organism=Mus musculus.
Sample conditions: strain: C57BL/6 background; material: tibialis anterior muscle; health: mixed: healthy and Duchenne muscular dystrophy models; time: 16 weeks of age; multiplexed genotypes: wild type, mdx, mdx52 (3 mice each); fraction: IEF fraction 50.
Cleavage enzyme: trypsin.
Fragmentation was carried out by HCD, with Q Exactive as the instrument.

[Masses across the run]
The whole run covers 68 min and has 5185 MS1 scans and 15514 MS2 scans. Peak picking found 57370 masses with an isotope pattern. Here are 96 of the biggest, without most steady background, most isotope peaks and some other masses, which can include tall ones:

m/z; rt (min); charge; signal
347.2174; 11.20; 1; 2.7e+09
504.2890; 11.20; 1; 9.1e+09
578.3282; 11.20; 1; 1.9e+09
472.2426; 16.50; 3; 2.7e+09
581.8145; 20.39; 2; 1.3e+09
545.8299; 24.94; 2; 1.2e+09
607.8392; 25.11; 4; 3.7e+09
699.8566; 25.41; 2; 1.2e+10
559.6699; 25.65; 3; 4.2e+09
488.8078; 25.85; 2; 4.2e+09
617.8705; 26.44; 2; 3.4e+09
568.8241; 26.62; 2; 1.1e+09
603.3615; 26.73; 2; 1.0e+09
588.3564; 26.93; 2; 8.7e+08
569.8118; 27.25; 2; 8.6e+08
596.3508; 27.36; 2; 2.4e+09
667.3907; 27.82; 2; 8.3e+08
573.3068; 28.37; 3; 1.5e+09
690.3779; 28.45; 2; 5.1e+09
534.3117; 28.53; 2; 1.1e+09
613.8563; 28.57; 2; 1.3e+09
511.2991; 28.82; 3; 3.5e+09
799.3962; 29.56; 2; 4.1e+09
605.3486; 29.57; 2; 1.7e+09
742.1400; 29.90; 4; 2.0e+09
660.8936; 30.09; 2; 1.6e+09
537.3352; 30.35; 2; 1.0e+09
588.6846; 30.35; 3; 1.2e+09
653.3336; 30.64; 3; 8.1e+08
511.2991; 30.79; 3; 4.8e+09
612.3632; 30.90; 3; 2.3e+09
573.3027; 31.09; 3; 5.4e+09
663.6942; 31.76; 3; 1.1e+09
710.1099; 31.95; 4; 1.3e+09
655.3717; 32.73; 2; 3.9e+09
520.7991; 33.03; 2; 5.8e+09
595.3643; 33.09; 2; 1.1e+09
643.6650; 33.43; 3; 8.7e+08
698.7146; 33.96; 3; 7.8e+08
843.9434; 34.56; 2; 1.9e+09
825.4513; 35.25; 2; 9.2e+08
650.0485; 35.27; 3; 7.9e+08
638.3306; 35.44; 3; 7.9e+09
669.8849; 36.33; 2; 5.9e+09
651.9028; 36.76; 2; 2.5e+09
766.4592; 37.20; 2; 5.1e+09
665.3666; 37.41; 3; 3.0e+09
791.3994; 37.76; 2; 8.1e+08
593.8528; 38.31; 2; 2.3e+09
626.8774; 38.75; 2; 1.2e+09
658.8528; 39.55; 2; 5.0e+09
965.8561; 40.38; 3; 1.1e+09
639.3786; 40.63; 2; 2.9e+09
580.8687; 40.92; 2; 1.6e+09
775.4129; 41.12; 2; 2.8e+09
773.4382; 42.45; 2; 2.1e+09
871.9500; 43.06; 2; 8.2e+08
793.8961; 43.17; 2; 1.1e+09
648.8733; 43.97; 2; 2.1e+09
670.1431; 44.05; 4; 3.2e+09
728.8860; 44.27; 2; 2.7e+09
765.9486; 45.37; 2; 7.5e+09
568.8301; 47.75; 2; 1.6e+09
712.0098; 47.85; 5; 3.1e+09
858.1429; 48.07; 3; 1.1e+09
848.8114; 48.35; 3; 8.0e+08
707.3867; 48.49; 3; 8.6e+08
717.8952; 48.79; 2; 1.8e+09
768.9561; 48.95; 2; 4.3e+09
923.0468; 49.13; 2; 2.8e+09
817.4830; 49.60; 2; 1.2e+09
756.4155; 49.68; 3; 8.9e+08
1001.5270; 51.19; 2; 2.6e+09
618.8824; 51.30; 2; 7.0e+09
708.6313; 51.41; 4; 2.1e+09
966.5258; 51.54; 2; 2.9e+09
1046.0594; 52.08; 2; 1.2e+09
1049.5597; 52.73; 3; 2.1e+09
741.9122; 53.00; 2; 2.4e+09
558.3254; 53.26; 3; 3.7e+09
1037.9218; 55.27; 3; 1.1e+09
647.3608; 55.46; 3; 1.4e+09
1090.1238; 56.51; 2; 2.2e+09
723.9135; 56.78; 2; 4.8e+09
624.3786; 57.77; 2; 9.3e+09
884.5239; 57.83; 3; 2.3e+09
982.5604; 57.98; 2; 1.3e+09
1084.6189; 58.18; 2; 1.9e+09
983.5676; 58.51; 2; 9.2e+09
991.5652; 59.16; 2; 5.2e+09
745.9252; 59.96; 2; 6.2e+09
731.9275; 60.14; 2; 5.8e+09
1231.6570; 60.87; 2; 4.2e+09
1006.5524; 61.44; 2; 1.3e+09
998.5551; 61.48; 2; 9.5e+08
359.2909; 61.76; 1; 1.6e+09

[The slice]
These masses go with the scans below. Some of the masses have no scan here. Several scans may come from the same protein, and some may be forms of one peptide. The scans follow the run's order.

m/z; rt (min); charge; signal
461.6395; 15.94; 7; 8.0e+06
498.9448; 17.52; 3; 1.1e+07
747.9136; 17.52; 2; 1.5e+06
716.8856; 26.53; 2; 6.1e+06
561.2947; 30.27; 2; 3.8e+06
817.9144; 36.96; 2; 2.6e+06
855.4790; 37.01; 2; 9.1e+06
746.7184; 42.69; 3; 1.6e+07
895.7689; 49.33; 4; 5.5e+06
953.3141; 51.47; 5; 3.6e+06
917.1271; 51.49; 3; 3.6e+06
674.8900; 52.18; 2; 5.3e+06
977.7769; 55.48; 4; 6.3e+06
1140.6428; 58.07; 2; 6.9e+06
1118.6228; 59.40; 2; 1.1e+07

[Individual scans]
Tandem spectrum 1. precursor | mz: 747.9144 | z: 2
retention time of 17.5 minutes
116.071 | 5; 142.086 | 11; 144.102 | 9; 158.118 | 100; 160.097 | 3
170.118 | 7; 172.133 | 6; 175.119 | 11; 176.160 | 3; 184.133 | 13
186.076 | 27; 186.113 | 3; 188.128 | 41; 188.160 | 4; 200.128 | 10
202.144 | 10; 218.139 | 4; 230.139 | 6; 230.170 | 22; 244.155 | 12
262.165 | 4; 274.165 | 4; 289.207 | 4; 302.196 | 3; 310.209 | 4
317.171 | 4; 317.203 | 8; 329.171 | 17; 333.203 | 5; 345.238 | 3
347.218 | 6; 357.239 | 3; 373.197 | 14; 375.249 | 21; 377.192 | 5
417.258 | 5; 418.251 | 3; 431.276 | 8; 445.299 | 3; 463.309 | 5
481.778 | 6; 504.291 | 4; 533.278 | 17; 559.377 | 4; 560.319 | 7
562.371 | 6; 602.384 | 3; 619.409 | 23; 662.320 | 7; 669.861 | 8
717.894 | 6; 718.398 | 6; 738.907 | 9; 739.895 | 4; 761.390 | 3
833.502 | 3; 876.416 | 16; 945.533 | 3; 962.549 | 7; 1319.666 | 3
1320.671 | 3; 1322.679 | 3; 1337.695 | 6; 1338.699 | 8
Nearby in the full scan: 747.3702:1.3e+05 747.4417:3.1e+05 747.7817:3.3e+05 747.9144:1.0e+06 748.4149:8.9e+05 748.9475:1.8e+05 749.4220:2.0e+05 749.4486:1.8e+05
Possible sequences:
1. (+229.16)-STDEVDSK(+229.16)R [confident, 99%]
From: Spectrin beta chain, non-erythrocytic 1 (Sptbn1, Q62261)
Fragment annotation:
| m/z | ion |
|---|---|
| 175.12 | y1 +R |
| 619.41 | y3 +SK(+229.16) |
| 833.50 | y5 +VD |
| 417.26 | y5++ |
| 962.55 | y6 +E |
| 481.78 | y6++ |
| 317.20 | b1 +(+229.16)-S |
| 418.25 | b2 +T |
| 533.28 | b3 +D |
| 662.32 | b4 +E |
| 761.39 | b5 +V |
| 876.42 | b6 +D |
| 602.38 | y3-NH3 |
| 289.21 | a1 |
| 738.91 | parent-H2O++ |
| 230.17 | intact tag |

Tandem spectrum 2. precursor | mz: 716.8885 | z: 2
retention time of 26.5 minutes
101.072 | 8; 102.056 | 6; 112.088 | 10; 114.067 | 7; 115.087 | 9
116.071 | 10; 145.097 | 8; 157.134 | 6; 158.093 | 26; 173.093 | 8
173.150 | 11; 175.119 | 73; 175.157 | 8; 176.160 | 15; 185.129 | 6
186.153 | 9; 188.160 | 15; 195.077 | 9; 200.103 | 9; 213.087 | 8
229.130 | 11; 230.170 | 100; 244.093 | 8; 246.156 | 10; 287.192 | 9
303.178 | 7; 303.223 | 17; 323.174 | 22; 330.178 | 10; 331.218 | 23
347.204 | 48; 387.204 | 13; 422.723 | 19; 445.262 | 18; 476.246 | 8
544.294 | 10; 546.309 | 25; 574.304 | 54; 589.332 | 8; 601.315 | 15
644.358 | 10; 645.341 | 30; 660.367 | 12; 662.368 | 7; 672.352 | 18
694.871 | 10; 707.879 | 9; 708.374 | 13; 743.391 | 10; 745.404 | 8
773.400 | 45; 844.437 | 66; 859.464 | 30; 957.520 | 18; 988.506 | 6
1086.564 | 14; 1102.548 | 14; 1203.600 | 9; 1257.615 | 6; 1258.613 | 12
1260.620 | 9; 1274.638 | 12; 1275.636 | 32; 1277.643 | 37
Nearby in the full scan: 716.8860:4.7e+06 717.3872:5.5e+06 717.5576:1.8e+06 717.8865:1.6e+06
Possible sequences:
1. (+229.16)-TNEAQAIETAR [probable, 90%]
From: Ubiquitin-conjugating enzyme E2 N (Ube2n, P61089)
Fragment annotation:
| m/z | ion |
|---|---|
| 175.12 | y1 +R |
| 246.16 | y2 +A |
| 347.20 | y3 +T |
| 476.25 | y4 +E |
| 589.33 | y5 +I |
| 660.37 | y6 +A |
| 859.46 | y8 +AQ |
| 988.51 | y9 +E |
| 1102.55 | y10 +N |
| 331.22 | b1 +(+229.16)-T |
| 445.26 | b2 +N |
| 574.30 | b3 +E |
| 645.34 | b4 +A |
| 773.40 | b5 +Q |
| 844.44 | b6 +A |
| 957.52 | b7 +I |
| 1086.56 | b8 +E |
| 158.09 | y1-NH3 |
| 229.13 | y2-NH3 |
| 330.18 | y3-NH3 |
| 303.22 | a1 |
| 546.31 | a3 |
| 745.40 | a5 |
| 707.88 | parent-H2O++ |
| 708.37 | parent-NH3++ |
| 145.10 | TA-CO internal |
| 157.13 | AI-CO internal |
| 173.09 | TA internal |
| 185.13 | AI internal |
| 200.10 | AQ internal |
| 244.09 | NE internal |
| 101.07 | imm(Q) |
| 102.06 | imm(E) |
| 112.09 | imm(R-NH3) |
| 230.17 | intact tag |

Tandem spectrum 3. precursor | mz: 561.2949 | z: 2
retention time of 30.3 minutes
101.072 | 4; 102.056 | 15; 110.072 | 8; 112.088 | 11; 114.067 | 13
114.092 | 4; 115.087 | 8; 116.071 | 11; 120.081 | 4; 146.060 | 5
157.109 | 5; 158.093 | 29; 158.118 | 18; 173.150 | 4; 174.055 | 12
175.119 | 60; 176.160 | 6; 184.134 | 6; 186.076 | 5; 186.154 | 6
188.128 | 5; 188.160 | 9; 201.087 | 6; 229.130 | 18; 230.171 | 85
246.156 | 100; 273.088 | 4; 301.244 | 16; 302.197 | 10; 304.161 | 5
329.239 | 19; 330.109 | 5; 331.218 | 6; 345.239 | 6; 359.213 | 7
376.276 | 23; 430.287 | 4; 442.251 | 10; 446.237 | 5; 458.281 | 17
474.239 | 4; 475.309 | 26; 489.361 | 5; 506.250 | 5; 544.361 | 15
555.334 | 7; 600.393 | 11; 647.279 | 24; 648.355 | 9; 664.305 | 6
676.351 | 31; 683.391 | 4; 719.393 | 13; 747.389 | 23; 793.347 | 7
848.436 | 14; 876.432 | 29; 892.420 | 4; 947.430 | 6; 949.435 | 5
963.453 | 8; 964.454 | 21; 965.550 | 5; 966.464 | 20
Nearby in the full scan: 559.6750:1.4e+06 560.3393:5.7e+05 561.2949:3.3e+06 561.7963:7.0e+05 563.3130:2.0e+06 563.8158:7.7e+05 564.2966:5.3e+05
Possible sequences:
1. (+229.16)-VEW(+31.99)AEAR [probable, 90%]
From: Carnitine O-palmitoyltransferase 1, muscle isoform (Cpt1b, Q924X2)
Fragment annotation:
| m/z | ion |
|---|---|
| 175.12 | y1 +R |
| 246.16 | y2 +A |
| 446.24 | y4 +AE |
| 664.31 | y5 +W(+31.99) |
| 793.35 | y6 +E |
| 329.24 | b1 +(+229.16)-V |
| 458.28 | b2 +E |
| 676.35 | b3 +W(+31.99) |
| 747.39 | b4 +A |
| 876.43 | b5 +E |
| 157.11 | y1-H2O |
| 158.09 | y1-NH3 |
| 229.13 | y2-NH3 |
| 647.28 | y5-NH3 |
| 301.24 | a1 |
| 430.29 | a2 |
| 648.36 | a3 |
| 719.39 | a4 |
| 848.44 | a5 |
| 201.09 | AE internal |
| 102.06 | imm(E) |
| 112.09 | imm(R-NH3) |
| 230.17 | intact tag |

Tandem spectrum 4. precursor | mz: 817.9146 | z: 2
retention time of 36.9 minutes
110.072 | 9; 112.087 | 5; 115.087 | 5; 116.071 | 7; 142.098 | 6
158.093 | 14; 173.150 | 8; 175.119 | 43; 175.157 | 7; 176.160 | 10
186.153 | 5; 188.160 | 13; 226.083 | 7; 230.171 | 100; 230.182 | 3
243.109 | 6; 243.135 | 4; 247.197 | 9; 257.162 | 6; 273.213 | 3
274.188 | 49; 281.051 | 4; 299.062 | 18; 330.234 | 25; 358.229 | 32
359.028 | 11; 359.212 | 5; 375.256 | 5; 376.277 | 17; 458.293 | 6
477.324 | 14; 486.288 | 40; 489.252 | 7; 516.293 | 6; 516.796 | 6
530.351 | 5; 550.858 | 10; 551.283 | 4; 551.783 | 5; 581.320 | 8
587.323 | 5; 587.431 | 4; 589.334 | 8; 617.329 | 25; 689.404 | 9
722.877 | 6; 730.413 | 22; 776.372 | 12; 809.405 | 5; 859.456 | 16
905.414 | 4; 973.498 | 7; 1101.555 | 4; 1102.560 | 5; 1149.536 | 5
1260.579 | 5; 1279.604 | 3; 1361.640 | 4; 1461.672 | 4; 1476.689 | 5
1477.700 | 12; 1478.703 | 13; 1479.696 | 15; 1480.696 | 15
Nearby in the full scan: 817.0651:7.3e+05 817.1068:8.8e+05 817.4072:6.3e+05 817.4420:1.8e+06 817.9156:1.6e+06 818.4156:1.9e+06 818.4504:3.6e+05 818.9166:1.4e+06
Possible sequences:
1. (+229.16)-QQMLENQMEVR [confident, 99%]
From: Spectrin beta chain, non-erythrocytic 1 (Sptbn1, Q62261)
Fragment annotation:
| m/z | ion |
|---|---|
| 175.12 | y1 +R |
| 274.19 | y2 +V |
| 776.37 | y6 |
| 905.41 | y7 +E |
| 1149.54 | y9 +ML |
| 358.23 | b1 +(+229.16)-Q |
| 486.29 | b2 +Q |
| 617.33 | b3 +M |
| 730.41 | b4 +L |
| 859.46 | b5 +E |
| 973.50 | b6 +N |
| 1101.56 | b7 +Q |
| 1361.64 | b9 +ME |
| 158.09 | y1-NH3 |
| 257.16 | y2-NH3 |
| 1260.58 | y10-NH3 |
| 330.23 | a1 |
| 458.29 | a2 |
| 589.33 | a3 |
| 809.41 | parent-NH3++ |
| 243.11 | NQ internal |
| 243.14 | LE internal |
| 112.09 | imm(R-NH3) |
| 230.17 | intact tag |
| 1102.56 | b7 M+1 |

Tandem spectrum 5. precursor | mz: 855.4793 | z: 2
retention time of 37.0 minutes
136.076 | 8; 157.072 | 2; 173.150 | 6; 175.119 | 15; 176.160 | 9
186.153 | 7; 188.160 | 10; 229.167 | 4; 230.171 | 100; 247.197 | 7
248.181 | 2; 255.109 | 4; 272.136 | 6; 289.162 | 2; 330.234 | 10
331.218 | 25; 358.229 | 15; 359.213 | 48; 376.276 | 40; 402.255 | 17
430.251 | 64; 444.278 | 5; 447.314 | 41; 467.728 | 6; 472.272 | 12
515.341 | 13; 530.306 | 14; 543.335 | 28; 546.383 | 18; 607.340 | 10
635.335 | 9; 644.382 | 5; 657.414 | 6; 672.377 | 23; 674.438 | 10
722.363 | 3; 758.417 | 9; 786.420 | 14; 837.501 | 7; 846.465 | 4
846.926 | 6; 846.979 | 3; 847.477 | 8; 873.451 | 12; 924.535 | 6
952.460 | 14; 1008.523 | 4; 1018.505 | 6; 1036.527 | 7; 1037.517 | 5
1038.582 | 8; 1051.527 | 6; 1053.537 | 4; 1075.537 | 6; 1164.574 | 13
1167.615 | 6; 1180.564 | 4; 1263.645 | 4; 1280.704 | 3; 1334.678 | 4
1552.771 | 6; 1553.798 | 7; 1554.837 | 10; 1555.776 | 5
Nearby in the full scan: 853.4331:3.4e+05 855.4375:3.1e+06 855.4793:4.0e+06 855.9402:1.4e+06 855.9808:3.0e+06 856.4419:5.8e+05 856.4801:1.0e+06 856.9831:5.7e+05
Possible sequences:
1. (+229.16)-EAIENSYQVAK(+229.16) [confident, 99%]
From: Carnitine O-palmitoyltransferase 1, muscle isoform (Cpt1b, Q924X2)
Fragment annotation:
| m/z | ion |
|---|---|
| 376.28 | y1 +K(+229.16) |
| 447.31 | y2 +A |
| 546.38 | y3 +V |
| 674.44 | y4 +Q |
| 837.50 | y5 +Y |
| 924.54 | y6 +S |
| 1038.58 | y7 +N |
| 1167.62 | y8 +E |
| 1280.70 | y9 +I |
| 359.21 | b1 +(+229.16)-E |
| 430.25 | b2 +A |
| 543.34 | b3 +I |
| 672.38 | b4 +E |
| 786.42 | b5 +N |
| 873.45 | b6 +S |
| 1164.57 | b8 +YQ |
| 1263.65 | b9 +V |
| 1334.68 | b10 +A |
| 657.41 | y4-NH3 |
| 1018.51 | b7-H2O |
| 331.22 | a1 |
| 402.26 | a2 |
| 515.34 | a3 |
| 644.38 | a4 |
| 846.47 | parent-H2O++ |
| 136.08 | imm(Y) |
| 230.17 | intact tag |

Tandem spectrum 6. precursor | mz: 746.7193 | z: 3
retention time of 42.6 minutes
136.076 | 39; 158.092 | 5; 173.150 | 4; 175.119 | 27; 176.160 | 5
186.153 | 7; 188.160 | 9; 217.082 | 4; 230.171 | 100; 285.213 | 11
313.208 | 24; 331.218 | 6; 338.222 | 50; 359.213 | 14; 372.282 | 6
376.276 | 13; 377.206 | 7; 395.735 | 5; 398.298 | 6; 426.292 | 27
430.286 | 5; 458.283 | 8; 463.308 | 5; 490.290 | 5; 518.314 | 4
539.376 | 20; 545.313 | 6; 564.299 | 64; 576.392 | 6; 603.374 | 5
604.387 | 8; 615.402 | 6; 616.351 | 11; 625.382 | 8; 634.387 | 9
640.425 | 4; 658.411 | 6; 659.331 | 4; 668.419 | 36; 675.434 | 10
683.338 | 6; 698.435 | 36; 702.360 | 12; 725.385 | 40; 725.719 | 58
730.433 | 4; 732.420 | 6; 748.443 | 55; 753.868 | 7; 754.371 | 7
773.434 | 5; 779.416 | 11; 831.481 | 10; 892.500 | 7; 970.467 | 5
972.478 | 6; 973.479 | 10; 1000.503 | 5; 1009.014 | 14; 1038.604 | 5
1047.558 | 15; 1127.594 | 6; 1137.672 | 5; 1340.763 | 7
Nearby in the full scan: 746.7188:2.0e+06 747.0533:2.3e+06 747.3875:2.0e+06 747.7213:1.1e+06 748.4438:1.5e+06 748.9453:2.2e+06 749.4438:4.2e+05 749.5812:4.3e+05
Possible sequences:
1. (+229.16)-M(+15.99)LLEYTDSSYDE(+14.02)K(+229.16)R [probable, 90%]
From: Glutathione S-transferase Mu 1 (Gstm1, P10649)
Fragment annotation:
| m/z | ion |
|---|---|
| 175.12 | y1 +R |
| 675.43 | y3 +E(+14.02)K(+229.16) |
| 338.22 | y3++ |
| 395.74 | y4++ +D |
| 1127.59 | y7 +SSY |
| 564.30 | y7++ |
| 753.87 | y10++ +YTD |
| 377.21 | b1 +(+229.16)-M(+15.99) |
| 490.29 | b2 +L |
| 603.37 | b3 +L |
| 732.42 | b4 +E |
| 158.09 | y1-NH3 |
| 658.41 | y3-NH3 |
| 773.43 | y4-NH3 |
| 426.29 | b2-CH4SO |
| 539.38 | b3-CH4SO |
| 668.42 | b4-CH4SO |
| 831.48 | b5-CH4SO |
| 1047.56 | b7-CH4SO |
| 725.39 | parent-CH4SO+++ |
| 616.35 | DE(+14.02)K(+229.16) internal |
| 779.42 | YDE(+14.02)K(+229.16) internal |
| 136.08 | imm(Y) |
| 230.17 | intact tag |
| 725.72 | parent-CH4SO+++ M+1 |
| 754.37 | y10++ M+1 |

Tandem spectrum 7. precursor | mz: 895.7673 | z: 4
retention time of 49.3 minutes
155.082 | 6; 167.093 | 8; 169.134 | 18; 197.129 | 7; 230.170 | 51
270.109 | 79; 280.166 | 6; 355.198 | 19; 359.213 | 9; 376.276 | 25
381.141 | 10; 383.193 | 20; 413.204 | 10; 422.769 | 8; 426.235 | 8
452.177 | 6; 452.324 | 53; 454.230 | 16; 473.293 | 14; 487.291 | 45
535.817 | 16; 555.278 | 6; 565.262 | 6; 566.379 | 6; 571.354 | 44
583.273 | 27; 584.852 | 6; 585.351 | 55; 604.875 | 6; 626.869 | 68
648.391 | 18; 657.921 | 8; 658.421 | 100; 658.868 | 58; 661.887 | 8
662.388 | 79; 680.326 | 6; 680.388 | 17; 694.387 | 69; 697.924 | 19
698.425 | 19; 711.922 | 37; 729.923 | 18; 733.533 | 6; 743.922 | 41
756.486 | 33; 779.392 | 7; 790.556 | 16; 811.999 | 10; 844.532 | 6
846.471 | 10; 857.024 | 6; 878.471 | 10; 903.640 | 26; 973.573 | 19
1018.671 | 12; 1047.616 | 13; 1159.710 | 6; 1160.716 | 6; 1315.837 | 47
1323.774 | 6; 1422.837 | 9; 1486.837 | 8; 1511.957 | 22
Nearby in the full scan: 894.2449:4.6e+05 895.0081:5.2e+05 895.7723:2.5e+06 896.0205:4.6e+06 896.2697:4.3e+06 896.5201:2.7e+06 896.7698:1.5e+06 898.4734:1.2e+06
Possible sequences:
1. (+229.16)-EQK(+229.16)EPVM(+15.99)AVPGDLAEPVPSLDLGK(+229.16)K(+229.16) [confident, 99%]
From: Myozenin-3 (Myoz3, Q8R4E4)
Fragment annotation:
| m/z | ion |
|---|---|
| 376.28 | y1 +K(+229.16) |
| 733.53 | y2 +K(+229.16) |
| 790.56 | y3 +G |
| 903.64 | y4 +L |
| 452.32 | y4++ |
| 1018.67 | y5 +D |
| 566.38 | y6++ +L |
| 1315.84 | y8 +PS |
| 658.42 | y8++ |
| 1511.96 | y10 +PV |
| 756.49 | y10++ |
| 571.35 | y12+++ +AE |
| 1047.62 | y16++ |
| 359.21 | b1 +(+229.16)-E |
| 844.53 | b3 +QK(+229.16) |
| 422.77 | b3++ |
| 973.57 | b4 +E |
| 487.29 | b4++ |
| 535.82 | b5++ +P |
| 585.35 | b6++ +V |
| 658.87 | b7++ +M(+15.99) |
| 694.39 | b8++ +A |
| 1486.84 | b9 +V |
| 743.92 | b9++ |
| 878.47 | b12++ +PGD |
| 812.00 | y11-H2O++ |
| 1323.77 | b8-CH4SO |
| 1422.84 | b9-CH4SO |
| 155.08 | PG internal |
| 169.13 | PV-CO internal |
| 197.13 | PV internal |
| 270.11 | PGD internal |
| 383.19 | PGDL internal |
| 413.20 | PSLD internal |
| 454.23 | PGDLA internal |
| 583.27 | PGDLAE internal |
| 230.17 | intact tag |

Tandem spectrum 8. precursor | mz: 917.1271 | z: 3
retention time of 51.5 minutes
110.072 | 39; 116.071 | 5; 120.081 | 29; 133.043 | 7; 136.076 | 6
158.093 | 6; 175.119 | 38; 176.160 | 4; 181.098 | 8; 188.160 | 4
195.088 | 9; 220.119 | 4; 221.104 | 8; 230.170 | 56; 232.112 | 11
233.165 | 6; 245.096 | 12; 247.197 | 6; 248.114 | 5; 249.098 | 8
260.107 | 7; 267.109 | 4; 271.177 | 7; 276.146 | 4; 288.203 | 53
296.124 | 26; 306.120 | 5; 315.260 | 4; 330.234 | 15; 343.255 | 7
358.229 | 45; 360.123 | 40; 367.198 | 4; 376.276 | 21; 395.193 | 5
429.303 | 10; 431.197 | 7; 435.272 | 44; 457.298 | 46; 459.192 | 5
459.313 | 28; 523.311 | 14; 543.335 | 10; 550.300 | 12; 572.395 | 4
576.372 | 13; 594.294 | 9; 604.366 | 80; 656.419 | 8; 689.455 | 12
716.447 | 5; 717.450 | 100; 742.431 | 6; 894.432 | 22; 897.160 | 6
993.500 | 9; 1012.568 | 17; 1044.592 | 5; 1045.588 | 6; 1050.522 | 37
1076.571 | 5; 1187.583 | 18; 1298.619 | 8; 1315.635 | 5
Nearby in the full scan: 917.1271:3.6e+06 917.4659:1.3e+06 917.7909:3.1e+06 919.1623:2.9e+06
Possible sequences:
1. (+229.16)-QVFLPM(+15.99)DVC(+57.02)VQHGVSQEDFLR [confident, 99%]
From: NADH dehydrogenase (ubiquinone) complex I, assembly factor 6 (Ndufaf6, A2AIL4)
Fragment annotation:
| m/z | ion |
|---|---|
| 175.12 | y1 +R |
| 288.20 | y2 +L |
| 435.27 | y3 +F |
| 550.30 | y4 +D |
| 894.43 | y7 +SQE |
| 993.50 | y8 +V |
| 1050.52 | y9 +G |
| 1187.58 | y10 +H |
| 594.29 | y10++ |
| 1315.64 | y11 +Q |
| 358.23 | b1 +(+229.16)-Q |
| 457.30 | b2 +V |
| 604.37 | b3 +F |
| 717.45 | b4 +L |
| 1076.57 | b7 +PM(+15.99)D |
| 158.09 | y1-NH3 |
| 271.18 | y2-NH3 |
| 1298.62 | y11-NH3 |
| 1012.57 | b7-CH4SO |
| 330.23 | a1 |
| 429.30 | a2 |
| 576.37 | a3 |
| 689.46 | a4 |
| 195.09 | HG internal |
| 232.11 | VC(+57.02)-CO internal |
| 245.10 | PM(+15.99) internal |
| 260.11 | VC(+57.02) internal |
| 360.12 | PM(+15.99)D internal |
| 459.19 | PM(+15.99)DV internal |
| 110.07 | imm(H) |
| 120.08 | imm(F) |
| 133.04 | imm(C(cam)) |
| 230.17 | intact tag |

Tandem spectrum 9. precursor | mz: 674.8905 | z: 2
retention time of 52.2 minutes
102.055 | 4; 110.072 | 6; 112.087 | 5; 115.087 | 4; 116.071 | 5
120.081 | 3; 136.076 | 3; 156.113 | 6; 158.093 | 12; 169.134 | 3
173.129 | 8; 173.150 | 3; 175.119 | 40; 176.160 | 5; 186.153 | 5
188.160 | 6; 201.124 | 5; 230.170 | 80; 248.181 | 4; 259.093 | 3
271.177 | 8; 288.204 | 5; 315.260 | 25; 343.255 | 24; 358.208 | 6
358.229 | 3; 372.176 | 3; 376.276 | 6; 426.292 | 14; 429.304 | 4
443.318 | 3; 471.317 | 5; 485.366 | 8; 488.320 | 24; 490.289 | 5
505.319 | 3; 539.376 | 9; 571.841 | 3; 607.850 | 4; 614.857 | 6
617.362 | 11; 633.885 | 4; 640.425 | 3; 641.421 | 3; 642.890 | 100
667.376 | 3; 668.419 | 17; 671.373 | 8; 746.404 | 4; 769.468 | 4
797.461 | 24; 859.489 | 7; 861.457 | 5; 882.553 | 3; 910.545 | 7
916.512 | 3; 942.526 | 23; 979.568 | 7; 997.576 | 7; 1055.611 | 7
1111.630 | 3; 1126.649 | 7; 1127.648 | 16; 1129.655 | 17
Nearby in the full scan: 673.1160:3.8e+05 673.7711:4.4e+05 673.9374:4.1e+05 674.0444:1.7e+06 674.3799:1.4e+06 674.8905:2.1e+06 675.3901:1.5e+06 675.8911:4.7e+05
Possible sequences:
1. (+229.16)-LM(+15.99)IEELSLR [confident, 99%]
From: Myozenin-3 (Myoz3, Q8R4E4)
Fragment annotation:
| m/z | ion |
|---|---|
| 175.12 | y1 +R |
| 288.20 | y2 +L |
| 488.32 | y4 +LS |
| 617.36 | y5 +E |
| 746.40 | y6 +E |
| 859.49 | y7 +I |
| 343.26 | b1 +(+229.16)-L |
| 490.29 | b2 +M(+15.99) |
| 861.46 | b5 +IEE |
| 158.09 | y1-NH3 |
| 271.18 | y2-NH3 |
| 358.21 | y3-NH3 |
| 942.53 | y8-CH4SO |
| 426.29 | b2-CH4SO |
| 539.38 | b3-CH4SO |
| 668.42 | b4-CH4SO |
| 797.46 | b5-CH4SO |
| 910.55 | b6-CH4SO |
| 997.58 | b7-CH4SO |
| 315.26 | a1 |
| 642.89 | parent-CH4SO++ |
| 372.18 | IEE internal |
| 102.06 | imm(E) |
| 112.09 | imm(R-NH3) |
| 230.17 | intact tag |

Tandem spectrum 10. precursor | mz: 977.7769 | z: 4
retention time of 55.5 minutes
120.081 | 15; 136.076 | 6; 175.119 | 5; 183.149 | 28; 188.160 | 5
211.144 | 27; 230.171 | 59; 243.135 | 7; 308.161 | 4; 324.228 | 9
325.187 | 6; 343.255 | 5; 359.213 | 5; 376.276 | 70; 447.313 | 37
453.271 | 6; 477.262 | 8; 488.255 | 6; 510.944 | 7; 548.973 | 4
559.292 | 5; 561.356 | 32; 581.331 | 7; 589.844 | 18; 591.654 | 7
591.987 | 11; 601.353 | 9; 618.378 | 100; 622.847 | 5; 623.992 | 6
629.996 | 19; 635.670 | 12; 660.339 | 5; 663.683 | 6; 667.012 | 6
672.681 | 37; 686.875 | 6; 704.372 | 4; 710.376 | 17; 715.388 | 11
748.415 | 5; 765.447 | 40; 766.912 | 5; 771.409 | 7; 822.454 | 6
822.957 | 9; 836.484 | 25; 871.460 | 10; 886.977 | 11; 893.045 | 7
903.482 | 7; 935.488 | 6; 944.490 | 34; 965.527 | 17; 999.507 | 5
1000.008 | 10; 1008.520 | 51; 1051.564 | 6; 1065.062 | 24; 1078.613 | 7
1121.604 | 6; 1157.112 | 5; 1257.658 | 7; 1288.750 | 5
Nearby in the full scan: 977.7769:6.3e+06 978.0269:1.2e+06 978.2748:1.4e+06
Possible sequences:
1. (+229.16)-K(+100.02)EESGK(+229.16)MQGTLEDQIISANPLLEAFGNAK(+229.16) picked at isotope +2 [unlikely, 35%]
From: Myosin-8 (Myh8, P13542), if the peptide is right
Fragment annotation:
| m/z | ion |
|---|---|
| 376.28 | y1 +K(+229.16) |
| 447.31 | y2 +A |
| 561.36 | y3 +N |
| 618.38 | y4 +G |
| 765.45 | y5 +F |
| 836.48 | y6 +A |
| 965.53 | y7 +E |
| 1078.61 | y8 +L |
| 1288.75 | y10 +PL |
| 601.35 | y4-NH3 |
| 748.42 | y5-NH3 |
| 324.23 | PLL internal |
| 325.19 | NPL internal |
| 453.27 | PLLE internal |
| 120.08 | imm(F) |
| 230.17 | intact tag |

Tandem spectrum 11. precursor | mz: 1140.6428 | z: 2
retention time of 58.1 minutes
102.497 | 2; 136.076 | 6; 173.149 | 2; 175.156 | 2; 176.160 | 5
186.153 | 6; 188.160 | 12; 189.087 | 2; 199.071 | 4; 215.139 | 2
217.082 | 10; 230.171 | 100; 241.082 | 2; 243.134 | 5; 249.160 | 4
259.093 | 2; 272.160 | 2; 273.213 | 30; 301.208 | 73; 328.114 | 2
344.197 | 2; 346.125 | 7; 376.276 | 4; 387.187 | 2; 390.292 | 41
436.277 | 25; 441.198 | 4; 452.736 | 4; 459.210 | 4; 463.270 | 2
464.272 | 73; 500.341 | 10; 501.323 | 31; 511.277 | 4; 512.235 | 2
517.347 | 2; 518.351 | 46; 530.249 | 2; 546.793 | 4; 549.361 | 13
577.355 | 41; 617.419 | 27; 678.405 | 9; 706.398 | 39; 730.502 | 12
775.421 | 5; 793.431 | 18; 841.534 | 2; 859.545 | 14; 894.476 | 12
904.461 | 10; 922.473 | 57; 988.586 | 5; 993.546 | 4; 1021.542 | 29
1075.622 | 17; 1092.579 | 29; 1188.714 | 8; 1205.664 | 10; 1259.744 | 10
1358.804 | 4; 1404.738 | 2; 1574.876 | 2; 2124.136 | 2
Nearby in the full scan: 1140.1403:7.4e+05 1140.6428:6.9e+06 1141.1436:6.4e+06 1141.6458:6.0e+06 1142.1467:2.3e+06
Possible sequences: unassigned

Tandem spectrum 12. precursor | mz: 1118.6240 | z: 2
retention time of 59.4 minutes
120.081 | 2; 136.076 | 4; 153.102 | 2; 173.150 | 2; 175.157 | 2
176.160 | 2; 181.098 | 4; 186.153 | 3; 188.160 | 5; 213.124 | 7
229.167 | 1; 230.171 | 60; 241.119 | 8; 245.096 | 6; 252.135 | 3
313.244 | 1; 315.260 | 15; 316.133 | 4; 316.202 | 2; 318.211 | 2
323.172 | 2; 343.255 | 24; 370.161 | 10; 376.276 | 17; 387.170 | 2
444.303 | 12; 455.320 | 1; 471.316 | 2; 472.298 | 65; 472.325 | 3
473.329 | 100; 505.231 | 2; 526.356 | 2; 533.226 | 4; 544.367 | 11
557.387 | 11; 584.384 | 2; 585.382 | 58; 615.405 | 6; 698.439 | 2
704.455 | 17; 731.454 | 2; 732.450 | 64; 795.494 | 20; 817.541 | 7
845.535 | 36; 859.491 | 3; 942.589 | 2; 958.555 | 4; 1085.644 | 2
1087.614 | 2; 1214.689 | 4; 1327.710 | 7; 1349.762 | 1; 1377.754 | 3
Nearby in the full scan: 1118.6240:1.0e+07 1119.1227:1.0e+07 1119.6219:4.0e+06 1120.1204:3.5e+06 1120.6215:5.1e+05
Possible sequences:
1. (+229.16)-LELFLPE(+14.02)EYPM(+15.99)AAPK(+229.16) [likely, 75%]
2. (+229.16)-LELFLPE(+14.02)EYP(+15.99)MAAPK(+229.16) [unlikely, 10%]
The peaks do not settle the modification site.
From: Ubiquitin-conjugating enzyme E2 N (Ube2n, P61089)
Fragment annotation under the best match:
| m/z | ion |
|---|---|
| 376.28 | y1 +K(+229.16) |
| 473.33 | y2 +P |
| 544.37 | y3 +A |
| 615.41 | y4 +A |
| 859.49 | y6 +PM(+15.99) |
| 343.26 | b1 +(+229.16)-L |
| 472.30 | b2 +E |
| 585.38 | b3 +L |
| 732.45 | b4 +F |
| 845.54 | b5 +L |
| 942.59 | b6 +P |
| 1085.64 | b7 +E(+14.02) |
| 1214.69 | b8 +E |
| 1377.75 | b9 +Y |
| 455.32 | y2-H2O |
| 526.36 | y3-H2O |
| 698.44 | y5-CH4SO |
| 795.49 | y6-CH4SO |
| 958.56 | y7-CH4SO |
| 1327.71 | y10-CH4SO |
| 315.26 | a1 |
| 444.30 | a2 |
| 557.39 | a3 |
| 704.46 | a4 |
| 817.54 | a5 |
| 1349.76 | a9 |
| 213.12 | PE(+14.02)-CO internal |
| 241.12 | PE(+14.02) internal |
| 245.10 | PM(+15.99) internal |
| 316.13 | PM(+15.99)A internal |
| 370.16 | PE(+14.02)E internal |
| 387.17 | PM(+15.99)AA internal |
| 533.23 | PE(+14.02)EY internal |
| 120.08 | imm(F) |
| 136.08 | imm(Y) |
| 230.17 | intact tag |

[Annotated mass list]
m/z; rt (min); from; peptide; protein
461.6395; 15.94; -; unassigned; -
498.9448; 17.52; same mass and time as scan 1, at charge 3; (+229.16)-STDEVDSK(+229.16)R; Sptbn1
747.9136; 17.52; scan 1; (+229.16)-STDEVDSK(+229.16)R; Sptbn1
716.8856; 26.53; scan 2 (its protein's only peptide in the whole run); (+229.16)-TNEAQAIETAR; Ube2n (rests on one peptide)
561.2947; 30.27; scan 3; (+229.16)-VEW(+31.99)AEAR; Cpt1b
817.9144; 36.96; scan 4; (+229.16)-QQMLENQMEVR; Sptbn1
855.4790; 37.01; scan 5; (+229.16)-EAIENSYQVAK(+229.16); Cpt1b
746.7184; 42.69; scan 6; (+229.16)-M(+15.99)LLEYTDSSYDE(+14.02)K(+229.16)R; Gstm1
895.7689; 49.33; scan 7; (+229.16)-EQK(+229.16)EPVM(+15.99)AVPGDLAEPVPSLDLGK(+229.16)K(+229.16); Myoz3
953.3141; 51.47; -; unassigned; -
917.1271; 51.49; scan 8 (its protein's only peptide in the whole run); (+229.16)-QVFLPM(+15.99)DVC(+57.02)VQHGVSQEDFLR; Ndufaf6 (rests on one peptide)
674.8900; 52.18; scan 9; (+229.16)-LM(+15.99)IEELSLR; Myoz3
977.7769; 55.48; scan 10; (+229.16)-K(+100.02)EESGK(+229.16)MQGTLEDQIISANPLLEAFGNAK(+229.16) picked at isotope +2 (only a guess); Myh8, if the peptide is right
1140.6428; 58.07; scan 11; unassigned; -
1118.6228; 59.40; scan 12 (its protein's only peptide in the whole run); (+229.16)-LELFLPE(+14.02)EYPM(+15.99)AAPK(+229.16) (site uncertain); Ube2n (rests on one peptide)

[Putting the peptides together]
- Scans 1 and 4: 2 peptides of Spectrin beta chain, non-erythrocytic 1 (Sptbn1, Q62261). These scans cover residues 1422-1432 and 1452-1460 of its 2363 residues.
- Scans 2 and 12: 2 peptides of Ubiquitin-conjugating enzyme E2 N (Ube2n, P61089). These scans cover residues 54-68 and 131-141 of its 152 residues.
- Scans 3 and 5: 2 peptides of Carnitine O-palmitoyltransferase 1, muscle isoform (Cpt1b, Q924X2). These scans cover residues 390-396 and 528-538 of its 772 residues.
- Scans 7 and 9: 2 peptides of Myozenin-3 (Myoz3, Q8R4E4). These scans cover residues 5-29 and 36-44 of its 245 residues.